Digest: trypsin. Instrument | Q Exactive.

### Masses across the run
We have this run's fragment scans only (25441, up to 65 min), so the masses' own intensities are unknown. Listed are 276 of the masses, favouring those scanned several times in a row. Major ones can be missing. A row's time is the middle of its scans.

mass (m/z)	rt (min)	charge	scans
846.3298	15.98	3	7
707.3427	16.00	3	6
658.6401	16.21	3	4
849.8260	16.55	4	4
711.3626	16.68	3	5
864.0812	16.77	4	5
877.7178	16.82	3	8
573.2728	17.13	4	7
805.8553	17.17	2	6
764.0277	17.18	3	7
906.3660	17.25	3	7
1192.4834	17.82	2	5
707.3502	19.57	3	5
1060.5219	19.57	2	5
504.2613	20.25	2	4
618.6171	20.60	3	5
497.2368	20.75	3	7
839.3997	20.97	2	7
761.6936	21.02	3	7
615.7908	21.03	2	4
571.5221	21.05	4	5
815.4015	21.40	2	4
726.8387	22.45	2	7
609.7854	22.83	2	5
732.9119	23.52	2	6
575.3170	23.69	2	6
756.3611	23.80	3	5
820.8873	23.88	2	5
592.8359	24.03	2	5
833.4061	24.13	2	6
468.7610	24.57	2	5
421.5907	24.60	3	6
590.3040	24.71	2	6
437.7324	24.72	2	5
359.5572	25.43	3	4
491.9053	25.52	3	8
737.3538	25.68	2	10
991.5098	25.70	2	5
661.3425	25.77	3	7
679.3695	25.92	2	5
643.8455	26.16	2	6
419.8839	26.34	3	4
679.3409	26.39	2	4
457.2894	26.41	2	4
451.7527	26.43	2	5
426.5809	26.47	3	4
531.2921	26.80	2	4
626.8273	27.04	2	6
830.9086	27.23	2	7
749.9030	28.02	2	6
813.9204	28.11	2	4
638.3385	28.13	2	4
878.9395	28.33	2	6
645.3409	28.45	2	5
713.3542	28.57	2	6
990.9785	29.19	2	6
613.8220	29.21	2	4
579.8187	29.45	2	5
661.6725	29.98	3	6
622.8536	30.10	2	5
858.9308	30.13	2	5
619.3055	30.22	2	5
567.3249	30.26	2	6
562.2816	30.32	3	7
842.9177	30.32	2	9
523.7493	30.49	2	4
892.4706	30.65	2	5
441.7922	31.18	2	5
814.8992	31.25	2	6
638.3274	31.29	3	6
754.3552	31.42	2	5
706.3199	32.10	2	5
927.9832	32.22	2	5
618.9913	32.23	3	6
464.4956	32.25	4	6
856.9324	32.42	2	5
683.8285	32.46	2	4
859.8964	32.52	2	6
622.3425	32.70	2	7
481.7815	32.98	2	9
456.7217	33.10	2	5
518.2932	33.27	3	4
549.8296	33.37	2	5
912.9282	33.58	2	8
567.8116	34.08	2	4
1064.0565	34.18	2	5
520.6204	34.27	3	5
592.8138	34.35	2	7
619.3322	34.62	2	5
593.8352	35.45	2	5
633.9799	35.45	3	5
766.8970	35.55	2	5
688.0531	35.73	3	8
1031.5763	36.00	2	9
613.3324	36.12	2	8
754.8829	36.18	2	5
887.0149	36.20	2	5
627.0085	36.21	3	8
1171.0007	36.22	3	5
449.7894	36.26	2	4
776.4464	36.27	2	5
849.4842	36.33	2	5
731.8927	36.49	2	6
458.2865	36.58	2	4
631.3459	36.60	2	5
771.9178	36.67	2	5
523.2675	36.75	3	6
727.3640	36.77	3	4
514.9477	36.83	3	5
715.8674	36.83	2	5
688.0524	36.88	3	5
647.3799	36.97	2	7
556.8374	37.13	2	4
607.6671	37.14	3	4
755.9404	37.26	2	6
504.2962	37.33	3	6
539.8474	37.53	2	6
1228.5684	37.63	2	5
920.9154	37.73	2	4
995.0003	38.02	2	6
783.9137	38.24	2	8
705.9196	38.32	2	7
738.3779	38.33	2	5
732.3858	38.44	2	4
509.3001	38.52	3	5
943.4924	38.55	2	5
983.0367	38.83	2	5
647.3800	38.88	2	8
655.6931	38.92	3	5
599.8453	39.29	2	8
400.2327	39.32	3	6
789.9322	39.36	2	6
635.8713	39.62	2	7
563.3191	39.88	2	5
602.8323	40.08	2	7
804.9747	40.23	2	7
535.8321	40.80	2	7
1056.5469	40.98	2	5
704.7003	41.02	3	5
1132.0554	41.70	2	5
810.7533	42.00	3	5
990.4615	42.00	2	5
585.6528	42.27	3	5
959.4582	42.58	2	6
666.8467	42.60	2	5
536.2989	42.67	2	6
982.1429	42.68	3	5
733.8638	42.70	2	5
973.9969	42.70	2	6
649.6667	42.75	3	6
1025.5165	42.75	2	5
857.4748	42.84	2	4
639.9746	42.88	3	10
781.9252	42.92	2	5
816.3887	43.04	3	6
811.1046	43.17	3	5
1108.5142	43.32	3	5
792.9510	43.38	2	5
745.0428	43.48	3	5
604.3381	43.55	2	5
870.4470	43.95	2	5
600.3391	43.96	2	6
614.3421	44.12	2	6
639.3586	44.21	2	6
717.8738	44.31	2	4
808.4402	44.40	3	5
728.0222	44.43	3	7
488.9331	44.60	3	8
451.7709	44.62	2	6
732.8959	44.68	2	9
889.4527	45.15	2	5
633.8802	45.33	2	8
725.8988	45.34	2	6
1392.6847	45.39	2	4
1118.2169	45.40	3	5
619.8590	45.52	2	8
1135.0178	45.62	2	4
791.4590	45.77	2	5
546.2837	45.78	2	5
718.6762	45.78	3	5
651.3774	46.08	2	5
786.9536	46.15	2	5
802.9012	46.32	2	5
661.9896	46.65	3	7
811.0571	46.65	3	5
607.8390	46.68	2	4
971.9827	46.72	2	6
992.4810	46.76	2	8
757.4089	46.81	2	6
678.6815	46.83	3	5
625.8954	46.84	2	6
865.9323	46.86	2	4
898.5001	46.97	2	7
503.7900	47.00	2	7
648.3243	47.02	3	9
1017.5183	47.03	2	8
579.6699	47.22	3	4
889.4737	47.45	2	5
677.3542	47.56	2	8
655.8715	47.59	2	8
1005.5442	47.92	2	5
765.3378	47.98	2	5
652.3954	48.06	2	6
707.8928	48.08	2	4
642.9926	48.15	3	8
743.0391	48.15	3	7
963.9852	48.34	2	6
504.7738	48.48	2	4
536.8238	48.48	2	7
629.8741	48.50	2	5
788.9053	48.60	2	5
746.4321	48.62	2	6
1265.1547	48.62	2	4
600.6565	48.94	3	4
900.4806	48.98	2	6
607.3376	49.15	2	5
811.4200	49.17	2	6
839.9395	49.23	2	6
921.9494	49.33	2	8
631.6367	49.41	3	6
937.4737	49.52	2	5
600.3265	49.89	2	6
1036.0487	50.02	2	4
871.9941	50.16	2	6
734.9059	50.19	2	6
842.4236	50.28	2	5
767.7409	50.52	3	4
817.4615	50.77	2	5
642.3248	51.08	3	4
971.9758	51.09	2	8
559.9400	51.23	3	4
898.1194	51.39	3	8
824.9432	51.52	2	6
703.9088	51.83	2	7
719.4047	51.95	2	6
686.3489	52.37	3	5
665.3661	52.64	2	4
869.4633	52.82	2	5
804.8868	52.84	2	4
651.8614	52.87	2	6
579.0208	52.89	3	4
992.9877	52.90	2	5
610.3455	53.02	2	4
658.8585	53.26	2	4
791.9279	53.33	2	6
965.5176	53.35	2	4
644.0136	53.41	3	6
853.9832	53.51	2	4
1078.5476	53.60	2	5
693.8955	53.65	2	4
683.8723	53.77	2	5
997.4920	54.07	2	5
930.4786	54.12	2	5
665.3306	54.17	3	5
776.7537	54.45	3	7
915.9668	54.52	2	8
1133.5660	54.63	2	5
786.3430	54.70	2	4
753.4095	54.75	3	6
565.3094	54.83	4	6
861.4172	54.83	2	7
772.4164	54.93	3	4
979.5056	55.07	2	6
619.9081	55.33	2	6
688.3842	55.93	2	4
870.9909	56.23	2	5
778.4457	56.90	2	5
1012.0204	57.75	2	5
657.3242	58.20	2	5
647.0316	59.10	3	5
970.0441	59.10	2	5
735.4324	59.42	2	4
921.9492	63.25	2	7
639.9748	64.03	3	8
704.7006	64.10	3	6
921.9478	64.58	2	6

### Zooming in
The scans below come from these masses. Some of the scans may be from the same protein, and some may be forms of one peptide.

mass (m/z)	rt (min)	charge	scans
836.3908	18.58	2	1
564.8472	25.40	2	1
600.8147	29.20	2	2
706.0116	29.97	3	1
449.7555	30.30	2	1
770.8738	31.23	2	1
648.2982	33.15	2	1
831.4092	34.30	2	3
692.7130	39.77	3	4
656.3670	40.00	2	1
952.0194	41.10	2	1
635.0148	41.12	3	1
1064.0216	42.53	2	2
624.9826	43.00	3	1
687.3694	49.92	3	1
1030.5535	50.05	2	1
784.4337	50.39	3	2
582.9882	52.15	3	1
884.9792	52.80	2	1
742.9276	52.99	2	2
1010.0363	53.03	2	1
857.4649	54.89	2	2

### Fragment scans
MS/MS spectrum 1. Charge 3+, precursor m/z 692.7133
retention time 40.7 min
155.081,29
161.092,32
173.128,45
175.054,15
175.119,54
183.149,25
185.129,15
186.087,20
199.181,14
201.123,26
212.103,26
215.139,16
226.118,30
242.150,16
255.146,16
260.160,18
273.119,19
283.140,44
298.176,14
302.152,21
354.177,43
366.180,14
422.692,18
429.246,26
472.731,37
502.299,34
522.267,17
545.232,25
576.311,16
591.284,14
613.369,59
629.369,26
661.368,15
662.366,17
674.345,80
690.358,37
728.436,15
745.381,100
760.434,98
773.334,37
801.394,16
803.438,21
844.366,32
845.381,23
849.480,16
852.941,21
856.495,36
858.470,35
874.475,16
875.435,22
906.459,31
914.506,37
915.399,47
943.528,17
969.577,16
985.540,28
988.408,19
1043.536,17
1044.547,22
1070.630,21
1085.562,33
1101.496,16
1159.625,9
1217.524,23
Assignments: 161.092 = y2; 429.246 = b8++; 613.369 = b6; 760.434 = b7; 849.480 = y8; 914.506 = b9; 985.540 = b10
First choice: KLNSAVFPGAQGGPLEHVIAA [0.85]

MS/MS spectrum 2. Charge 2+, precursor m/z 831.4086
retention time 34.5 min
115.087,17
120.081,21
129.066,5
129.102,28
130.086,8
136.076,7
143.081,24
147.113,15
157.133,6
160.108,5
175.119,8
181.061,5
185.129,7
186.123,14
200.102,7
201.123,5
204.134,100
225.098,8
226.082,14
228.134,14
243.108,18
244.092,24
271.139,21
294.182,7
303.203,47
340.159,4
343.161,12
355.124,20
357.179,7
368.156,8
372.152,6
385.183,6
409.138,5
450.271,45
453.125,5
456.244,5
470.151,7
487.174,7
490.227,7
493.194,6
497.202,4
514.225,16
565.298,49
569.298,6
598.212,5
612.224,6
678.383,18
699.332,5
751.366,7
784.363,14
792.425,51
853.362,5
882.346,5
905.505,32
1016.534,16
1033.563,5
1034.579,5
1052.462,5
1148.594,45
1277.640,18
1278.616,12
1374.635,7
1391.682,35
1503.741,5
Assignments: 115.087 = a2; 120.081 = imm F; 129.102 = y1-H2O; 130.086 = y1-NH3; 143.081 = b2; 147.113 = y1; 186.123 = y2-H2O; 200.102 = int. AQ; 204.134 = y2; 226.082 = int. NE-H2O; 228.134 = int. LN; 243.108 = int. QN; 244.092 = int. NE; 271.139 = b3; 303.203 = y3; 343.161 = int. NID; 357.179 = int. DQL; 368.156 = b4-NH3; 372.152 = int. QNE; 385.183 = b4; 450.271 = y4; 456.244 = int. LNID; 490.227 = int. NIDF; 497.202 = b5-NH3; 514.225 = b5; 565.298 = y5; 612.224 = b6-NH3; 678.383 = y6; 751.366 = y13-H2O++; 792.425 = y7; 853.362 = b8-NH3; 905.505 = y8; 1016.534 = y9-NH3; 1033.563 = y9; 1148.594 = y10; 1277.640 = y11; 1391.682 = y12
First choice: AAQNEDQLNIDFVGK [0.99]

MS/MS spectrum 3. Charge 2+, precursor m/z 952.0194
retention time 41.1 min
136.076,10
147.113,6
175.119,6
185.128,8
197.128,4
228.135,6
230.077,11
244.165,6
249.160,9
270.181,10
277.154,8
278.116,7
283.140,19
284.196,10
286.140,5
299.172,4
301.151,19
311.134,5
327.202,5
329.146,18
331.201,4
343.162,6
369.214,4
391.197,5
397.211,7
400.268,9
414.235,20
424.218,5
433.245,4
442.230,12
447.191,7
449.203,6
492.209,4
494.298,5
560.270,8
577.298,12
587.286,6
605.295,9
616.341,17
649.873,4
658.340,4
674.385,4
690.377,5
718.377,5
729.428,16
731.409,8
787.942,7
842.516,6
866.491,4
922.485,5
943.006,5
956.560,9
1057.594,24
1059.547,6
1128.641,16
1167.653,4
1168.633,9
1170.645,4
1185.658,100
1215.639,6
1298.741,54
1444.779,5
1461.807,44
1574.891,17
Assignments: 136.076 = imm Y; 147.113 = y1; 228.135 = int. NI; 230.077 = b3; 244.165 = y2; 249.160 = int. LY-CO; 270.181 = int. GVL; 277.154 = int. LY; 301.151 = a4; 311.134 = b4-H2O; 329.146 = b4; 400.268 = y3; 414.235 = a5; 424.218 = b5-H2O; 433.245 = int. GVLY; 442.230 = b5; 577.298 = a6; 587.286 = b6-H2O; 605.295 = b6; 616.341 = y5; 649.873 = y12++; 690.377 = a7; 718.377 = b7; 729.428 = y6; 731.409 = y13++; 787.942 = y14++; 842.516 = y7; 943.006 = precursor-H2O++; 956.560 = y8; 1057.594 = y9; 1128.641 = y10; 1167.653 = y11-H2O; 1168.633 = y11-NH3; 1185.658 = y11; 1298.741 = y12; 1444.779 = y13-NH3; 1461.807 = y13; 1574.891 = y14
First choice: GDGVLYLGATNILSERPK [0.99]

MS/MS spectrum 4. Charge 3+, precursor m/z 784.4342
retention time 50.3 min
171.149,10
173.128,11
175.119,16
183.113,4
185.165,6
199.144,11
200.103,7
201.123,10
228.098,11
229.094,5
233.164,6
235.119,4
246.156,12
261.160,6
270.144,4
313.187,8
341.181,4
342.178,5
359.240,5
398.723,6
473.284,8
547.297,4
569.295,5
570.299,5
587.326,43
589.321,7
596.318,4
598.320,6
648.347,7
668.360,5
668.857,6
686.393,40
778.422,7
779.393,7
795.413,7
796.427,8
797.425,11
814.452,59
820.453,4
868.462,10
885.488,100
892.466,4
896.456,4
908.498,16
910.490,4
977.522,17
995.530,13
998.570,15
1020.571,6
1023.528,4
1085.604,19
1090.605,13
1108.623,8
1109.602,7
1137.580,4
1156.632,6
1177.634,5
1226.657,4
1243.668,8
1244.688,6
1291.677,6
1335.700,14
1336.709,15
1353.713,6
Assignments: 171.149 = a2; 173.128 = int. LS-CO; 175.119 = y1; 183.113 = int. LS-H2O; 199.144 = b2; 200.103 = int. AQ; 201.123 = int. LS; 229.094 = int. NN; 233.164 = int. FL-CO; 235.119 = int. PH; 246.156 = y2; 261.160 = int. FL; 313.187 = b3; 342.178 = int. QVN; 359.240 = y3; 473.284 = y4; 547.297 = b5; 570.299 = y5-NH3; 587.326 = y5; 589.321 = b11-H2O++; 596.318 = int. PHTFL; 648.347 = b6; 668.360 = b13-H2O++; 668.857 = b13-H2O++ iso1; 686.393 = y6; 778.422 = precursor-H2O+++; 795.413 = b7; 797.425 = y7-NH3; 814.452 = y7; 868.462 = y8-NH3; 885.488 = y8; 908.498 = b8; 977.522 = b9-H2O; 995.530 = b9; 998.570 = y9; 1085.604 = y10; 1090.605 = b10-H2O; 1108.623 = b10; 1156.632 = y11; 1177.634 = b11-H2O; 1226.657 = y12-NH3; 1243.668 = y12; 1335.700 = b13-H2O; 1336.709 = b13-H2O iso1; 1353.713 = b13
First choice: VVNPHTFLSISASIAQVNNIAR [0.99]

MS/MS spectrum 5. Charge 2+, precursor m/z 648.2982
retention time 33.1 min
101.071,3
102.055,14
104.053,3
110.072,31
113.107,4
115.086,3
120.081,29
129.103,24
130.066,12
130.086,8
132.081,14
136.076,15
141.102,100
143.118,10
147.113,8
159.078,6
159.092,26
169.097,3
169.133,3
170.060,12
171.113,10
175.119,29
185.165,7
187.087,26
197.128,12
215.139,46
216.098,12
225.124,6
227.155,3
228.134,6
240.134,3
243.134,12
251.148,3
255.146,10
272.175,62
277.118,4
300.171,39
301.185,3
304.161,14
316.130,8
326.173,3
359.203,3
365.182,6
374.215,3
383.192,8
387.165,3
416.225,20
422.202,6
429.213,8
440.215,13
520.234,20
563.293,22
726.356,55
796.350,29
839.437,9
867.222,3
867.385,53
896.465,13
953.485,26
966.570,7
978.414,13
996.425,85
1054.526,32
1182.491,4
Assignments: 102.055 = imm E; 120.081 = imm F; 159.092 = imm W; 175.119 = y1; 272.175 = a2; 300.171 = b2; 304.161 = y2; 387.165 = int. WEA; 429.213 = b3; 520.234 = y4; 796.350 = y6; 867.385 = y7; 978.414 = y8-H2O; 996.425 = y8; 1182.491 = y9
First choice: LWEAFESEER [0.99]
Further peaks fit a co-eluting peptide: ELTGGIYFGSPR (2+, m/z 648.83): 243.134 = b2; 359.203 = y3; 416.225 = y4; 563.293 = y5; 726.356 = y6; 839.437 = y7; 896.465 = y8; 953.485 = y9; 1054.526 = y10

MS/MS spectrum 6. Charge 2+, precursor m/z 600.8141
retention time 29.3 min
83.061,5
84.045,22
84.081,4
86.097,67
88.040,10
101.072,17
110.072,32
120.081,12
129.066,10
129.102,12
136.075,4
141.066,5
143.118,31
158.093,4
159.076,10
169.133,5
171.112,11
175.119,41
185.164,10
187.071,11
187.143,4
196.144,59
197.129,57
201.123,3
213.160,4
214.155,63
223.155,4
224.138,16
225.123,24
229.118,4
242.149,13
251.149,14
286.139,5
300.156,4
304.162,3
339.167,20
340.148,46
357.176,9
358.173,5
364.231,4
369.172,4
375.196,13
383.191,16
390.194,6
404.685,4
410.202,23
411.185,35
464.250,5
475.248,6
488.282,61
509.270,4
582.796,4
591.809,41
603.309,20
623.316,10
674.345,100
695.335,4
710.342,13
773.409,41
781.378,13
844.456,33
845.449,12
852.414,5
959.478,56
Assignments: 84.045 = imm E-H2O; 86.097 = imm L/I; 88.040 = imm D; 101.072 = a1; 143.118 = int. AV-CO; 158.093 = y1-NH3; 159.076 = int. DA-CO; 171.112 = int. AV; 175.119 = y1; 187.071 = int. DA; 201.123 = int. LD-CO; 214.155 = a2; 224.138 = b2-H2O; 225.123 = b2-NH3; 229.118 = int. LD; 242.149 = b2; 286.139 = int. DAV; 300.156 = int. LDA; 304.162 = y2; 339.167 = b3-H2O; 340.148 = b3-NH3; 357.176 = b3; 358.173 = y3-NH3; 375.196 = y3; 410.202 = b4-H2O; 411.185 = b4-NH3; 488.282 = y4; 509.270 = b5-H2O; 591.809 = precursor-H2O++; 603.309 = y5; 674.345 = y6; 695.335 = b7-H2O; 773.409 = y7; 844.456 = y8; 959.478 = y9
First choice: QLDAVADLAER [0.99]

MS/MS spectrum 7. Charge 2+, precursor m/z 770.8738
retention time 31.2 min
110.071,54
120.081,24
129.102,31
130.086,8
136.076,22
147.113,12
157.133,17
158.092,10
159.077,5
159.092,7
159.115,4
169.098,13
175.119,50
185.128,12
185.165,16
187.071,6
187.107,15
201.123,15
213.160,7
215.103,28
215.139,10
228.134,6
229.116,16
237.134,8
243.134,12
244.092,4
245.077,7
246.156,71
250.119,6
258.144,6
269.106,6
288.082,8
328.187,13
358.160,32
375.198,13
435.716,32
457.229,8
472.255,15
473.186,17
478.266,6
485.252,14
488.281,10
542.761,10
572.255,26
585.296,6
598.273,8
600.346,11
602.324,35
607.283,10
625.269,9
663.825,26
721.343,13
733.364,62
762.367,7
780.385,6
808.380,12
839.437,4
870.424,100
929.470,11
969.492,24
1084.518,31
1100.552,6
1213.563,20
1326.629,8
Assignments: 110.071 = imm H; 158.092 = y1-NH3; 175.119 = y1; 187.107 = a2; 201.123 = int. DL-CO; 215.103 = b2; 215.139 = int. LE-CO; 228.134 = int. NI; 229.116 = int. DL; 237.134 = int. VH; 243.134 = int. LE; 245.077 = int. ED; 246.156 = y2; 269.106 = int. HM; 328.187 = b3; 358.160 = int. DLE; 375.198 = y3; 435.716 = y7++; 457.229 = b4; 473.186 = int. DLED; 485.252 = y8++; 488.281 = y4; 542.761 = y9++; 572.255 = b5; 585.296 = y5-NH3; 598.273 = y10-H2O++; 602.324 = y5; 607.283 = y10++; 663.825 = y11++; 721.343 = y12++; 733.364 = y6; 762.367 = precursor-NH3++; 780.385 = a7; 808.380 = b7; 870.424 = y7; 969.492 = y8; 1084.518 = y9; 1213.563 = y10
First choice: VDLEDVHMNIEAR [0.99]

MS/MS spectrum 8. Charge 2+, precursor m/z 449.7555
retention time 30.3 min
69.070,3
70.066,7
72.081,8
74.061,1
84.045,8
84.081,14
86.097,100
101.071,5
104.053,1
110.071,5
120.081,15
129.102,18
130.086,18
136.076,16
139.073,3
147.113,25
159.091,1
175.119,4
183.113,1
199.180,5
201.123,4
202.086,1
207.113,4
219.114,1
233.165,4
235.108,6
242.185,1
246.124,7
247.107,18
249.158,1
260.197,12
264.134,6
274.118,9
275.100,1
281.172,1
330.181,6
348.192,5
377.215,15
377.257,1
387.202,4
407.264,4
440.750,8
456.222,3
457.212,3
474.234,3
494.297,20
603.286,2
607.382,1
Assignments: 84.045 = imm Q-NH3; 84.081 = imm K-NH3; 86.097 = imm L/I; 101.071 = a1; 120.081 = imm F; 129.102 = y1-H2O; 130.086 = y1-NH3; 136.076 = imm Y; 147.113 = y1; 183.113 = int. IS-H2O; 201.123 = int. IS; 207.113 = int. SF-CO; 235.108 = int. SF; 242.185 = y2-H2O; 260.197 = y2; 264.134 = a2; 274.118 = b2-H2O; 275.100 = b2-NH3; 330.181 = int. ISF-H2O; 348.192 = int. ISF; 377.215 = a3; 387.202 = b3-H2O; 407.264 = y3; 440.750 = precursor-H2O++; 474.234 = b4-H2O; 494.297 = y4; 607.382 = y5
First choice: QYISFIK [0.90]; QYLSFLK [0.05]

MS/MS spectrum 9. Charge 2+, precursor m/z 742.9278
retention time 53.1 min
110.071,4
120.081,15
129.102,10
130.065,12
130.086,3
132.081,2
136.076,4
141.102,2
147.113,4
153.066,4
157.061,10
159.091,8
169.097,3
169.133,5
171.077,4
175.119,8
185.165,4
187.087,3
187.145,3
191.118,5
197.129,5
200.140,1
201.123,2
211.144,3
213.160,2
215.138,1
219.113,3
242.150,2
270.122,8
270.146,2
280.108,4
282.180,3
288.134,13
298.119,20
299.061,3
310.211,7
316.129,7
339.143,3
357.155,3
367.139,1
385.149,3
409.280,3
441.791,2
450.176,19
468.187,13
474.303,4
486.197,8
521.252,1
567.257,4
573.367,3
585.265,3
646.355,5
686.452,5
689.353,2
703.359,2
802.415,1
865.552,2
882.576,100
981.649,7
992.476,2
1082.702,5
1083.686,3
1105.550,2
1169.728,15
Assignments: 159.091 = imm W; 169.133 = int. VP-CO; 175.119 = y1; 185.165 = int. VL-CO; 197.129 = int. VP; 201.123 = int. TV; 213.160 = int. VL; 288.134 = a2; 298.119 = b2-H2O; 310.211 = int. PVL; 316.129 = b2; 385.149 = b3-H2O; 409.280 = int. VPVL; 441.791 = y8++; 474.303 = y4; 486.197 = b4-H2O; 573.367 = y5; 585.265 = b5-H2O; 686.452 = y6; 865.552 = y8-NH3; 882.576 = y8; 981.649 = y9; 1082.702 = y10; 1169.728 = y11
First choice: EWSTVPVLVLSVR [0.99]

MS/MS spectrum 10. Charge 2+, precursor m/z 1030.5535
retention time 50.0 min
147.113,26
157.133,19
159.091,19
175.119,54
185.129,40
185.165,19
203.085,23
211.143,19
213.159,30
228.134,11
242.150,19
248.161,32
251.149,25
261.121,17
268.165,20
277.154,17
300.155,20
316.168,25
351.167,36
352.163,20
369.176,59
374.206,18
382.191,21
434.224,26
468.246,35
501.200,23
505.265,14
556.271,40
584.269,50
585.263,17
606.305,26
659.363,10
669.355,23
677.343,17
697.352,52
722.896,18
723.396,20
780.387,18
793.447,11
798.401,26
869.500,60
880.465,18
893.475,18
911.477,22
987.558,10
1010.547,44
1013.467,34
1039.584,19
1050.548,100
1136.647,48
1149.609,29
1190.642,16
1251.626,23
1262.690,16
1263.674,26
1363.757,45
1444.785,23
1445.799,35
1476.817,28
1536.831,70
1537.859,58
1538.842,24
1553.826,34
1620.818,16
Assignments: 147.113 = y1; 203.085 = b2; 248.161 = y2; 316.168 = b3; 374.206 = int. PYI; 382.191 = int. LMH; 434.224 = y4; 468.246 = y9-H2O++; 505.265 = y5; 556.271 = a5; 584.269 = b5; 606.305 = y6; 669.355 = a6; 677.343 = y7; 697.352 = b6; 780.387 = b7-H2O; 798.401 = b7; 893.475 = b8-H2O; 911.477 = b8; 1010.547 = b9; 1050.548 = y10; 1149.609 = y11; 1262.690 = y12; 1363.757 = y13; 1476.817 = y14
First choice: AMLMHLTLVPYIATAGETK [0.99]

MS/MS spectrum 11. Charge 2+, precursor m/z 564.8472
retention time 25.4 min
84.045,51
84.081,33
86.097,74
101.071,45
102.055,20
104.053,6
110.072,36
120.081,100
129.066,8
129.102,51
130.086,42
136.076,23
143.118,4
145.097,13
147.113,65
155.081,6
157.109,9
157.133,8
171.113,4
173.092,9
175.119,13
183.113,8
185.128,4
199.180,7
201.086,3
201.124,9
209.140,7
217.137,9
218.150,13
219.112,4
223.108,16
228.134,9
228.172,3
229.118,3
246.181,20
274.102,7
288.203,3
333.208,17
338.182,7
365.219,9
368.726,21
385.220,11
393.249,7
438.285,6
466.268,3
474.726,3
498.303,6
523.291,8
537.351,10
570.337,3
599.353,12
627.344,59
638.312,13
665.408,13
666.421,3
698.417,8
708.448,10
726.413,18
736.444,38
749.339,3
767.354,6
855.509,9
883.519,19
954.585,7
Assignments: 84.045 = imm Q-NH3; 84.081 = imm K-NH3; 86.097 = imm L/I; 101.071 = imm Q; 120.081 = imm F; 129.102 = y1-H2O; 130.086 = y1-NH3; 147.113 = y1; 157.133 = int. AL-CO; 185.128 = int. AL; 219.112 = int. AF; 228.134 = int. VQ; 228.172 = y2-H2O; 246.181 = y2; 333.208 = b6++; 368.726 = b7++; 393.249 = y3; 438.285 = b4; 537.351 = b5; 665.408 = b6; 708.448 = a7; 736.444 = b7; 883.519 = b8
First choice: RPALVQAFVK [0.99]

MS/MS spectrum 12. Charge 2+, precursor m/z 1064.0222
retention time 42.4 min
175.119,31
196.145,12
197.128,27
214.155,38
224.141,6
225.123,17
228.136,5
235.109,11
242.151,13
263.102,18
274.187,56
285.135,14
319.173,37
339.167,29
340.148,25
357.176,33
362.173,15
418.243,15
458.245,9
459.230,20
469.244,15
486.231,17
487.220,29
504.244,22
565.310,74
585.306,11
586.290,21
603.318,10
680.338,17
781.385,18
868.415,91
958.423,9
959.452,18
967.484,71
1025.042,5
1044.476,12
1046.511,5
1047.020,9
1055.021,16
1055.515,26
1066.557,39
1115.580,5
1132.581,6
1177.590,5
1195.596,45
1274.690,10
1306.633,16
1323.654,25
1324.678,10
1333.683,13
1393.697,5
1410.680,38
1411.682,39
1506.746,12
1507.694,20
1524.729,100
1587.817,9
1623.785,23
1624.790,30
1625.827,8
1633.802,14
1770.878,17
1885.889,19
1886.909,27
Assignments: 175.119 = y1; 214.155 = a2; 224.141 = b2-H2O; 225.123 = b2-NH3; 235.109 = int. DF-CO; 242.151 = b2; 263.102 = int. DF; 319.173 = y3; 339.167 = b3-H2O; 340.148 = b3-NH3; 357.176 = b3; 362.173 = int. DFV; 418.243 = y4; 486.231 = b4-H2O; 487.220 = b4-NH3; 504.244 = b4; 565.310 = y5; 585.306 = b5-H2O; 586.290 = b5-NH3; 603.318 = b5; 680.338 = y6; 781.385 = y7; 868.415 = y8; 967.484 = y9; 1044.476 = b9-NH3; 1055.021 = precursor-H2O++; 1055.515 = precursor-NH3++; 1066.557 = y10; 1177.590 = y11-H2O; 1195.596 = y11; 1306.633 = y12-NH3; 1323.654 = y12; 1410.680 = y13; 1411.682 = y13 iso1; 1507.694 = y14-NH3; 1524.729 = y14; 1623.785 = y15; 1624.790 = y15 iso1; 1770.878 = y16; 1885.889 = y17
First choice: QIDFVNSQEVVSTDFVGSR [0.99]

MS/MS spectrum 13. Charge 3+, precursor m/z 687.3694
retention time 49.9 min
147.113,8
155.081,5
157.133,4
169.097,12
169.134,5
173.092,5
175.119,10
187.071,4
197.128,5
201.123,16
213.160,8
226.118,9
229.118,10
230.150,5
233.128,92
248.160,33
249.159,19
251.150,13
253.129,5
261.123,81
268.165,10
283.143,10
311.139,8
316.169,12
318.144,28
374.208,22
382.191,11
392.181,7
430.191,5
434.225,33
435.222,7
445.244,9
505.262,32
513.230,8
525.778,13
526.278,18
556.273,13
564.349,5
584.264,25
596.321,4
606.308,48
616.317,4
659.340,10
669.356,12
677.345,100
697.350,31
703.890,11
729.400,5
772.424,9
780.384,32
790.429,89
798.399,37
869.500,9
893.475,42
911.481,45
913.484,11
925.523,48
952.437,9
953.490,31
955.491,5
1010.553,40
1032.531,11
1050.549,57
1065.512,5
Same neutral mass as scan 10, at another charge and at about the same time. The peaks in common include scan 10's b9, y1, y2, y4, y5, y6, y7 and y10.
Assignments: 147.113 = y1; 155.081 = int. AT-H2O; 169.134 = int. VP-CO; 173.092 = int. AT; 187.071 = int. GE; 197.128 = int. VP; 213.160 = int. LV; 230.150 = y2-H2O; 233.128 = int. PY-CO; 248.160 = y2; 251.150 = int. HL; 261.123 = int. PY; 316.169 = b3; 374.208 = int. PYI; 382.191 = int. LMH; 434.225 = y4; 445.244 = int. PYIA; 505.262 = y5; 513.230 = int. MLMH; 525.778 = y10++; 556.273 = a5; 584.264 = b5; 606.308 = y6; 659.340 = y7-H2O; 669.356 = a6; 677.345 = y7; 697.350 = b6; 772.424 = y8-H2O; 780.384 = b7-H2O; 790.429 = y8; 798.399 = b7; 893.475 = b8-H2O; 911.481 = b8; 953.490 = y9; 1010.553 = b9; 1032.531 = y10-H2O; 1050.549 = y10
First choice: AMLMHLTLVPYIATAGETK [0.99]

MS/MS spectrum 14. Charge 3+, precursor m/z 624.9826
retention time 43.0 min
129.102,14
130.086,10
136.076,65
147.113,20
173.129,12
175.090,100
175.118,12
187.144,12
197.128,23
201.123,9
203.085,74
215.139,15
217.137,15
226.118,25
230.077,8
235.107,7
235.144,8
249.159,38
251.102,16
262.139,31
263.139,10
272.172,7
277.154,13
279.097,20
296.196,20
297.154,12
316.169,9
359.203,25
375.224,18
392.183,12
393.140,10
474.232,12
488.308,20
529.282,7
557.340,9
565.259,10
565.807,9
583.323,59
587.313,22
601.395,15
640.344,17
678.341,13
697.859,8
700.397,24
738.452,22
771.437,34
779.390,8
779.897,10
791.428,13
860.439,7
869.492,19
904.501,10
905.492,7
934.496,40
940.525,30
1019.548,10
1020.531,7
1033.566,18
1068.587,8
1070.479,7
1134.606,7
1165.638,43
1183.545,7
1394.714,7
Assignments: 129.102 = y1-H2O; 130.086 = y1-NH3; 136.076 = imm Y; 147.113 = y1; 175.090 = a2; 203.085 = b2; 226.118 = int. PQ; 230.077 = int. DN; 249.159 = int. LY-CO; 251.102 = int. YD-CO; 262.139 = y2; 277.154 = int. LY; 279.097 = int. YD; 297.154 = int. PQA; 316.169 = b3; 375.224 = y3; 392.183 = int. LYD; 393.140 = int. YDN; 488.308 = y4; 565.259 = int. PQAMH; 583.323 = y10++; 601.395 = y5; 640.344 = y11++; 678.341 = int. PQAMHL; 697.859 = y12++; 738.452 = y6; 779.390 = y13++; 779.897 = y13++ iso1; 869.492 = y7; 940.525 = y8; 1068.587 = y9; 1165.638 = y10; 1394.714 = y12
First choice: AMLYDNPQAMHLLLDK [0.99]
Further peaks fit a co-eluting peptide: LTVYALLDSPR (2+, m/z 624.35): 175.118 = y1; 215.139 = b2; 272.172 = y2; 359.203 = y3; 474.232 = y4; 587.313 = y5; 700.397 = y6; 771.437 = y7; 934.496 = y8; 1033.566 = y9

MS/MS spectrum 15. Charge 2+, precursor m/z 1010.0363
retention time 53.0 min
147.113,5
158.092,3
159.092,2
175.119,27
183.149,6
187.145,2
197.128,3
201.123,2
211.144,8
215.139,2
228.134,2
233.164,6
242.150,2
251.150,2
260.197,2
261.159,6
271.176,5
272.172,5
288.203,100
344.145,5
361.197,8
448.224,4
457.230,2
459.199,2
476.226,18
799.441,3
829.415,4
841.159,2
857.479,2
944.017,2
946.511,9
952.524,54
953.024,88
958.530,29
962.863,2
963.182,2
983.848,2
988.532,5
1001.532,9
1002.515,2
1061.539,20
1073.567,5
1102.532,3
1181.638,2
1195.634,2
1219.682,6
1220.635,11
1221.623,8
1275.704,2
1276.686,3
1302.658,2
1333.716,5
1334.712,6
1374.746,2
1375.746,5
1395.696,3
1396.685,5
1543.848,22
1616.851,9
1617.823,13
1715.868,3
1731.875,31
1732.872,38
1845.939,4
Assignments: 158.092 = y1-NH3; 175.119 = y1; 183.149 = int. PI-CO; 187.145 = int. TI-CO; 197.128 = int. TI-H2O; 211.144 = int. PI; 215.139 = int. TI; 233.164 = int. IF-CO; 261.159 = int. IF; 271.176 = y2-NH3; 288.203 = y2; 361.197 = int. GFR; 459.199 = b4-NH3; 476.226 = b4; 799.441 = b7; 857.479 = y7; 944.017 = y16-NH3++; 946.511 = b8; 952.524 = y16++; 953.024 = y16++ iso1; 958.530 = y8; 1001.532 = precursor-NH3++; 1061.539 = b9; 1073.567 = y9; 1220.635 = y10; 1333.716 = y11; 1334.712 = y11 iso1; 1374.746 = b12; 1543.848 = y13; 1616.851 = b14; 1731.875 = b15; 1732.872 = b15 iso1
First choice: DGFRPIIFDTIVNQDIR [0.99]

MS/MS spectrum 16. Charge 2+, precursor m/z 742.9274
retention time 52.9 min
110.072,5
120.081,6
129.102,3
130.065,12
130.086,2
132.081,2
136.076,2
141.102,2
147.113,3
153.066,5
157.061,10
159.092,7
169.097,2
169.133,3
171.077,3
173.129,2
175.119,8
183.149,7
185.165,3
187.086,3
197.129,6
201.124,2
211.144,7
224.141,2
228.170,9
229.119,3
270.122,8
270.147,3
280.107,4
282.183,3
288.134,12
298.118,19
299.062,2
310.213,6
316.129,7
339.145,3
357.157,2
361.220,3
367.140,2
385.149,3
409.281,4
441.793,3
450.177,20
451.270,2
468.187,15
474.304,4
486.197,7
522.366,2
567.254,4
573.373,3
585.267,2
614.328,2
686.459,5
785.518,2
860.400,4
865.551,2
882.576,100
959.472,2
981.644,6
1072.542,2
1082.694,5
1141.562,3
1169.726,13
The same precursor as scan 9 and at about the same time. Shared peaks include scan 9's y4, y5, y6, y8, y8++, y9, y10 and y11.
Assignments: 159.092 = imm W; 169.133 = int. VP-CO; 173.129 = int. TV-CO; 175.119 = y1; 197.129 = int. VP; 201.124 = int. TV; 288.134 = a2; 298.118 = b2-H2O; 310.213 = int. PVL; 316.129 = b2; 361.220 = y3; 385.149 = b3-H2O; 409.281 = int. VPVL; 441.793 = y8++; 474.304 = y4; 486.197 = b4-H2O; 522.366 = int. PVLVL; 573.373 = y5; 585.267 = b5-H2O; 686.459 = y6; 785.518 = y7; 865.551 = y8-NH3; 882.576 = y8; 981.644 = y9; 1082.694 = y10; 1169.726 = y11
First choice: EWSTVPVLVLSVR [0.99]

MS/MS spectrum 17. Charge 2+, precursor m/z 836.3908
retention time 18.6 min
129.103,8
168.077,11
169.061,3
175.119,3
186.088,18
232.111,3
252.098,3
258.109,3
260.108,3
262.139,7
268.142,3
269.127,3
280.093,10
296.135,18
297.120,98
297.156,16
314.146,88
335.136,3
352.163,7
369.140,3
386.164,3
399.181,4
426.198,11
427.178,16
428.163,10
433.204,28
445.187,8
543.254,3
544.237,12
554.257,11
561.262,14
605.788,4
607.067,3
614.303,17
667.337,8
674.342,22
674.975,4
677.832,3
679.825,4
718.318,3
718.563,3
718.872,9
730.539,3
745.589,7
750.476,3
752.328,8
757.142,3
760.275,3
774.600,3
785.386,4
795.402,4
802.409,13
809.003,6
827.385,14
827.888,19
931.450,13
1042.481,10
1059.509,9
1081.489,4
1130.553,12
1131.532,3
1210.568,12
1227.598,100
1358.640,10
Assignments: 129.103 = y1-H2O; 168.077 = b2-H2O; 169.061 = b2-NH3; 186.088 = b2; 232.111 = int. QM-CO; 258.109 = int. QE; 260.108 = int. QM; 262.139 = y2; 296.135 = b3-H2O; 297.120 = b3-NH3; 297.156 = int. PAQ; 314.146 = b3; 426.198 = int. PAQE; 427.178 = b4-H2O; 428.163 = b4-NH3; 433.204 = y4; 445.187 = b4; 543.254 = y5-H2O; 544.237 = y5-NH3; 554.257 = int. PAQEQ; 561.262 = y5; 605.788 = y11-NH3++; 614.303 = y11++; 667.337 = int. PAQEQL; 674.342 = y6; 679.825 = y12++; 785.386 = y7-NH3; 802.409 = y7; 827.385 = precursor-H2O++; 827.888 = precursor-H2O++ iso1; 931.450 = y8; 1042.481 = y9-NH3; 1059.509 = y9; 1130.553 = y10; 1210.568 = y11-NH3; 1227.598 = y11; 1358.640 = y12
First choice: QGQMPAQEQLQGNDK [0.99]

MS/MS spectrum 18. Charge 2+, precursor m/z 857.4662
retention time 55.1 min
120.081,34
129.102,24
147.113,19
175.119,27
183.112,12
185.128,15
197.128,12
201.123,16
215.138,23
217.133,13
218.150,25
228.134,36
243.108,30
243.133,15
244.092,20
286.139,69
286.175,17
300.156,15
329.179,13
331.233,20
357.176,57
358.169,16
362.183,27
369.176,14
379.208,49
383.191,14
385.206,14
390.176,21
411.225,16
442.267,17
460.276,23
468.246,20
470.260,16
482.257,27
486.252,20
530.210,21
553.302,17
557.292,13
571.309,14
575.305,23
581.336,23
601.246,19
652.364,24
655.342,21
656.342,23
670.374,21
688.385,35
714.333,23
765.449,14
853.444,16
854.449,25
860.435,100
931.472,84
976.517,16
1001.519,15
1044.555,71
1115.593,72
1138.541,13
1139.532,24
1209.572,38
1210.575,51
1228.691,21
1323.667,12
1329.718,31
Assignments: 129.102 = y1-H2O; 147.113 = y1; 185.128 = int. LA; 197.128 = int. TL-H2O; 201.123 = y2-NH3; 215.138 = int. TL; 218.150 = y2; 243.133 = int. EI; 244.092 = int. AGD; 286.139 = b3; 286.175 = int. TLA; 331.233 = y3; 385.206 = b4; 442.267 = y4-H2O; 460.276 = y4; 468.246 = b5-H2O; 486.252 = b5; 557.292 = y5-H2O; 575.305 = y5; 652.364 = b7-H2O; 670.374 = b7; 688.385 = y6; 765.449 = b8-H2O; 860.435 = y8; 931.472 = y9; 1044.555 = y10; 1115.593 = y11; 1329.718 = y13
First choice: ADVVTLALAGDIDEIAK [0.99]
Further peaks fit a co-eluting peptide: LNELLEFPTPFTYK (2+, m/z 856.45): 228.134 = b2; 357.176 = b3; 411.225 = y3; 470.260 = b4; 655.342 = y5; 853.444 = y7

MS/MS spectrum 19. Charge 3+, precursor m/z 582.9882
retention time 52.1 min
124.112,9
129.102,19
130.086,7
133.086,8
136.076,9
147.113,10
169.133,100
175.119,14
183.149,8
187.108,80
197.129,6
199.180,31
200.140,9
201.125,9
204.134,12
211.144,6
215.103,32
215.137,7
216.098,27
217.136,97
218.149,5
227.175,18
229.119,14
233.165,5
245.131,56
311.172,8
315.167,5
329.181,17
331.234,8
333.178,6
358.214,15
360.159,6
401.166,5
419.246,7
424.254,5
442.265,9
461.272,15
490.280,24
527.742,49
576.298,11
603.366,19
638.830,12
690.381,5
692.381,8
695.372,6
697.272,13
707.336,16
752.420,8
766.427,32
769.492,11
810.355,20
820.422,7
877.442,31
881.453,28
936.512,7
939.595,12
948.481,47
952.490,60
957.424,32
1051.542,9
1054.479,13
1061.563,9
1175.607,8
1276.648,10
Assignments: 129.102 = y1-H2O; 130.086 = y1-NH3; 147.113 = y1; 187.108 = y2-NH3; 204.134 = y2; 217.136 = a2; 245.131 = b2; 311.172 = int. LTN-H2O; 315.167 = y3-H2O; 329.181 = int. LTN; 333.178 = y3; 358.214 = b3; 360.159 = int. LMD; 442.265 = int. LLTN; 461.272 = y4; 576.298 = y5; 638.830 = y12++; 695.372 = y13++; 707.336 = y6; 820.422 = y7; 877.442 = y8; 948.481 = y9; 1061.563 = y10; 1175.607 = y11; 1276.648 = y12
First choice: LMLLTNIAGLMDKEGK [0.99]

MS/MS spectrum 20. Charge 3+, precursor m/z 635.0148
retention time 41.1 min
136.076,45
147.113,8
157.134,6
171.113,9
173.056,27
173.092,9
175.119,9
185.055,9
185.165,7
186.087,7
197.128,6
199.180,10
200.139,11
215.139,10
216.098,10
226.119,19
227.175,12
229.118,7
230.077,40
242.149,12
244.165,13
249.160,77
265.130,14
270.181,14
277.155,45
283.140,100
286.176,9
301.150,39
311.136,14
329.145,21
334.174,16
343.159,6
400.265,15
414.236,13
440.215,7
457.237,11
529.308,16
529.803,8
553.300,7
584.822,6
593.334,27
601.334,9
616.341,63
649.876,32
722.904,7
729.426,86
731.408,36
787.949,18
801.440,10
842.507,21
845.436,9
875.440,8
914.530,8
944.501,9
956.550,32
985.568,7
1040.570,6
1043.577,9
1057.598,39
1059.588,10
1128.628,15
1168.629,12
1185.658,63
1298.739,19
The same neutral mass as scan 3, at another charge and at about the same time. The peaks in common include that scan's y8, y9, y10, y11, y12, y12++, y13++ and y14++.
Assignments: 136.076 = imm Y; 147.113 = y1; 171.113 = int. LG; 173.056 = b2; 173.092 = int. AT; 199.180 = int. IL-CO; 216.098 = int. TN; 227.175 = int. IL; 230.077 = b3; 242.149 = int. LGA; 244.165 = y2; 249.160 = int. LY-CO; 270.181 = int. GVL; 277.155 = int. LY; 301.150 = a4; 311.136 = b4-H2O; 329.145 = b4; 334.174 = int. YLG; 400.265 = y3; 529.308 = y4; 584.822 = y11-NH3++; 593.334 = y11++; 616.341 = y5; 649.876 = y12++; 729.426 = y6; 731.408 = y13++; 787.949 = y14++; 842.507 = y7; 956.550 = y8; 1040.570 = y9-NH3; 1057.598 = y9; 1128.628 = y10; 1168.629 = y11-NH3; 1185.658 = y11; 1298.739 = y12
First choice: GDGVLYLGATNILSERPK [0.99]

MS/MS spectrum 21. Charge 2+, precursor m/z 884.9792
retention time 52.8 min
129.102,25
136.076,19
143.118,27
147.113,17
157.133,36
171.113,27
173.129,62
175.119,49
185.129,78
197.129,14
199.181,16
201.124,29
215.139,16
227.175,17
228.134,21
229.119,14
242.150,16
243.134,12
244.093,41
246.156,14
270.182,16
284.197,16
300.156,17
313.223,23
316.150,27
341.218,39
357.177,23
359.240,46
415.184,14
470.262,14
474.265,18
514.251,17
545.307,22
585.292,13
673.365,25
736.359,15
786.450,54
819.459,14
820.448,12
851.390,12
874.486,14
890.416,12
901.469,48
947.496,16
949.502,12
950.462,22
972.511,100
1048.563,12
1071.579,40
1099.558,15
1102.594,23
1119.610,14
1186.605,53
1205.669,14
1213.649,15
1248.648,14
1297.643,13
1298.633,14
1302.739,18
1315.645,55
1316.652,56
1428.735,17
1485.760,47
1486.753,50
Assignments: 143.118 = int. AV-CO; 157.133 = a2; 171.113 = int. AV; 175.119 = y1; 185.129 = b2; 201.124 = int. DL-CO; 215.139 = int. LE-CO; 228.134 = int. AVG; 229.119 = int. DL; 242.150 = int. LQ; 243.134 = int. LE; 246.156 = y2; 270.182 = int. VGL; 284.197 = b3; 300.156 = int. GLE; 313.223 = a4; 341.218 = b4; 357.177 = int. DLQ; 359.240 = y3; 415.184 = int. GLED; 474.265 = y4; 545.307 = y5; 585.292 = y11-NH3++; 673.365 = y6; 786.450 = y7; 901.469 = y8; 972.511 = y9; 1071.579 = y10; 1186.605 = y11; 1297.643 = y12-H2O; 1298.633 = y12-NH3; 1315.645 = y12; 1316.652 = y12 iso1; 1428.735 = y13; 1485.760 = y14; 1486.753 = y14 iso1
First choice: IAVGLEDVADLQADLAR [0.99]

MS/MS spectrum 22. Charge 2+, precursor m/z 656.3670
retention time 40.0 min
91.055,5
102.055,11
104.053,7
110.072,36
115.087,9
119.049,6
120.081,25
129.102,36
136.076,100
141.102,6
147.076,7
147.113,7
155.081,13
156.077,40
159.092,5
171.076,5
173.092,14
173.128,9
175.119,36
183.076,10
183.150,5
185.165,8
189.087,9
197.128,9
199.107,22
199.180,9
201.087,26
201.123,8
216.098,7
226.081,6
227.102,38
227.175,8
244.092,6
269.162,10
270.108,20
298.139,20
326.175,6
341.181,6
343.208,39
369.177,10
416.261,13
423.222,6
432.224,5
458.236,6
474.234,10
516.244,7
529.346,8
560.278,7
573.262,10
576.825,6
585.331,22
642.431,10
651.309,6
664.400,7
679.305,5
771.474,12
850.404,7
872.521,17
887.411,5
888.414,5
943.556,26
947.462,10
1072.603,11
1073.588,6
Assignments: 102.055 = imm E; 115.087 = a2; 175.119 = y1; 298.139 = int. APE; 341.181 = a4; 369.177 = b4; 416.261 = y4; 529.346 = y5; 585.331 = y11++; 642.431 = y6; 771.474 = y7; 872.521 = y8; 943.556 = y9; 1072.603 = y10
First choice: AAPEATELLGAIR [0.99]

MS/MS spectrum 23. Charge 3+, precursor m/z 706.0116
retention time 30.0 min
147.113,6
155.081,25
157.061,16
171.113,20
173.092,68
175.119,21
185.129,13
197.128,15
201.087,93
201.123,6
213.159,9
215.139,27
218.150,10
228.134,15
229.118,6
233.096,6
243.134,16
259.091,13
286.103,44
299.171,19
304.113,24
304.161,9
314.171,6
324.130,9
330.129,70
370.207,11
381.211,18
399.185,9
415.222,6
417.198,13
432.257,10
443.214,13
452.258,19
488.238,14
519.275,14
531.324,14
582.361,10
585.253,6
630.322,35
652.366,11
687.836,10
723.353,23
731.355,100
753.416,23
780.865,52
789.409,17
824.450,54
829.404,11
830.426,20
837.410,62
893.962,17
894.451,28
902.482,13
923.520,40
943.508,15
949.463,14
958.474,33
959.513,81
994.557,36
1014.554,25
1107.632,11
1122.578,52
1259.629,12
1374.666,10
Assignments: none made
First choice: no peptide assigned

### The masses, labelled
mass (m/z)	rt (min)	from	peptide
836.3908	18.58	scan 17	QGQMPAQEQLQGNDK
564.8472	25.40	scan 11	RPALVQAFVK
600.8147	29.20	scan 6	QLDAVADLAER
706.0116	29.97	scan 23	unknown
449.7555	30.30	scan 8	QYISFIK
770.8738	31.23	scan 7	VDLEDVHMNIEAR
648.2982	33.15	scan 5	LWEAFESEER
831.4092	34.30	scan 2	AAQNEDQLNIDFVGK
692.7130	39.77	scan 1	KLNSAVFPGAQGGPLEHVIAA
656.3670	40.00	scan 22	AAPEATELLGAIR
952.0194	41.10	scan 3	GDGVLYLGATNILSERPK
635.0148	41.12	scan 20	GDGVLYLGATNILSERPK
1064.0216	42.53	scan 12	QIDFVNSQEVVSTDFVGSR
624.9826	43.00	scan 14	AMLYDNPQAMHLLLDK
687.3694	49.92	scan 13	AMLMHLTLVPYIATAGETK
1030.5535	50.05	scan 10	AMLMHLTLVPYIATAGETK
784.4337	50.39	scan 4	VVNPHTFLSISASIAQVNNIAR
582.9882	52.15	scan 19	LMLLTNIAGLMDKEGK
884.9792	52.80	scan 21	IAVGLEDVADLQADLAR
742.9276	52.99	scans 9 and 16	EWSTVPVLVLSVR
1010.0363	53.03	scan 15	DGFRPIIFDTIVNQDIR
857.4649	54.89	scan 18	ADVVTLALAGDIDEIAK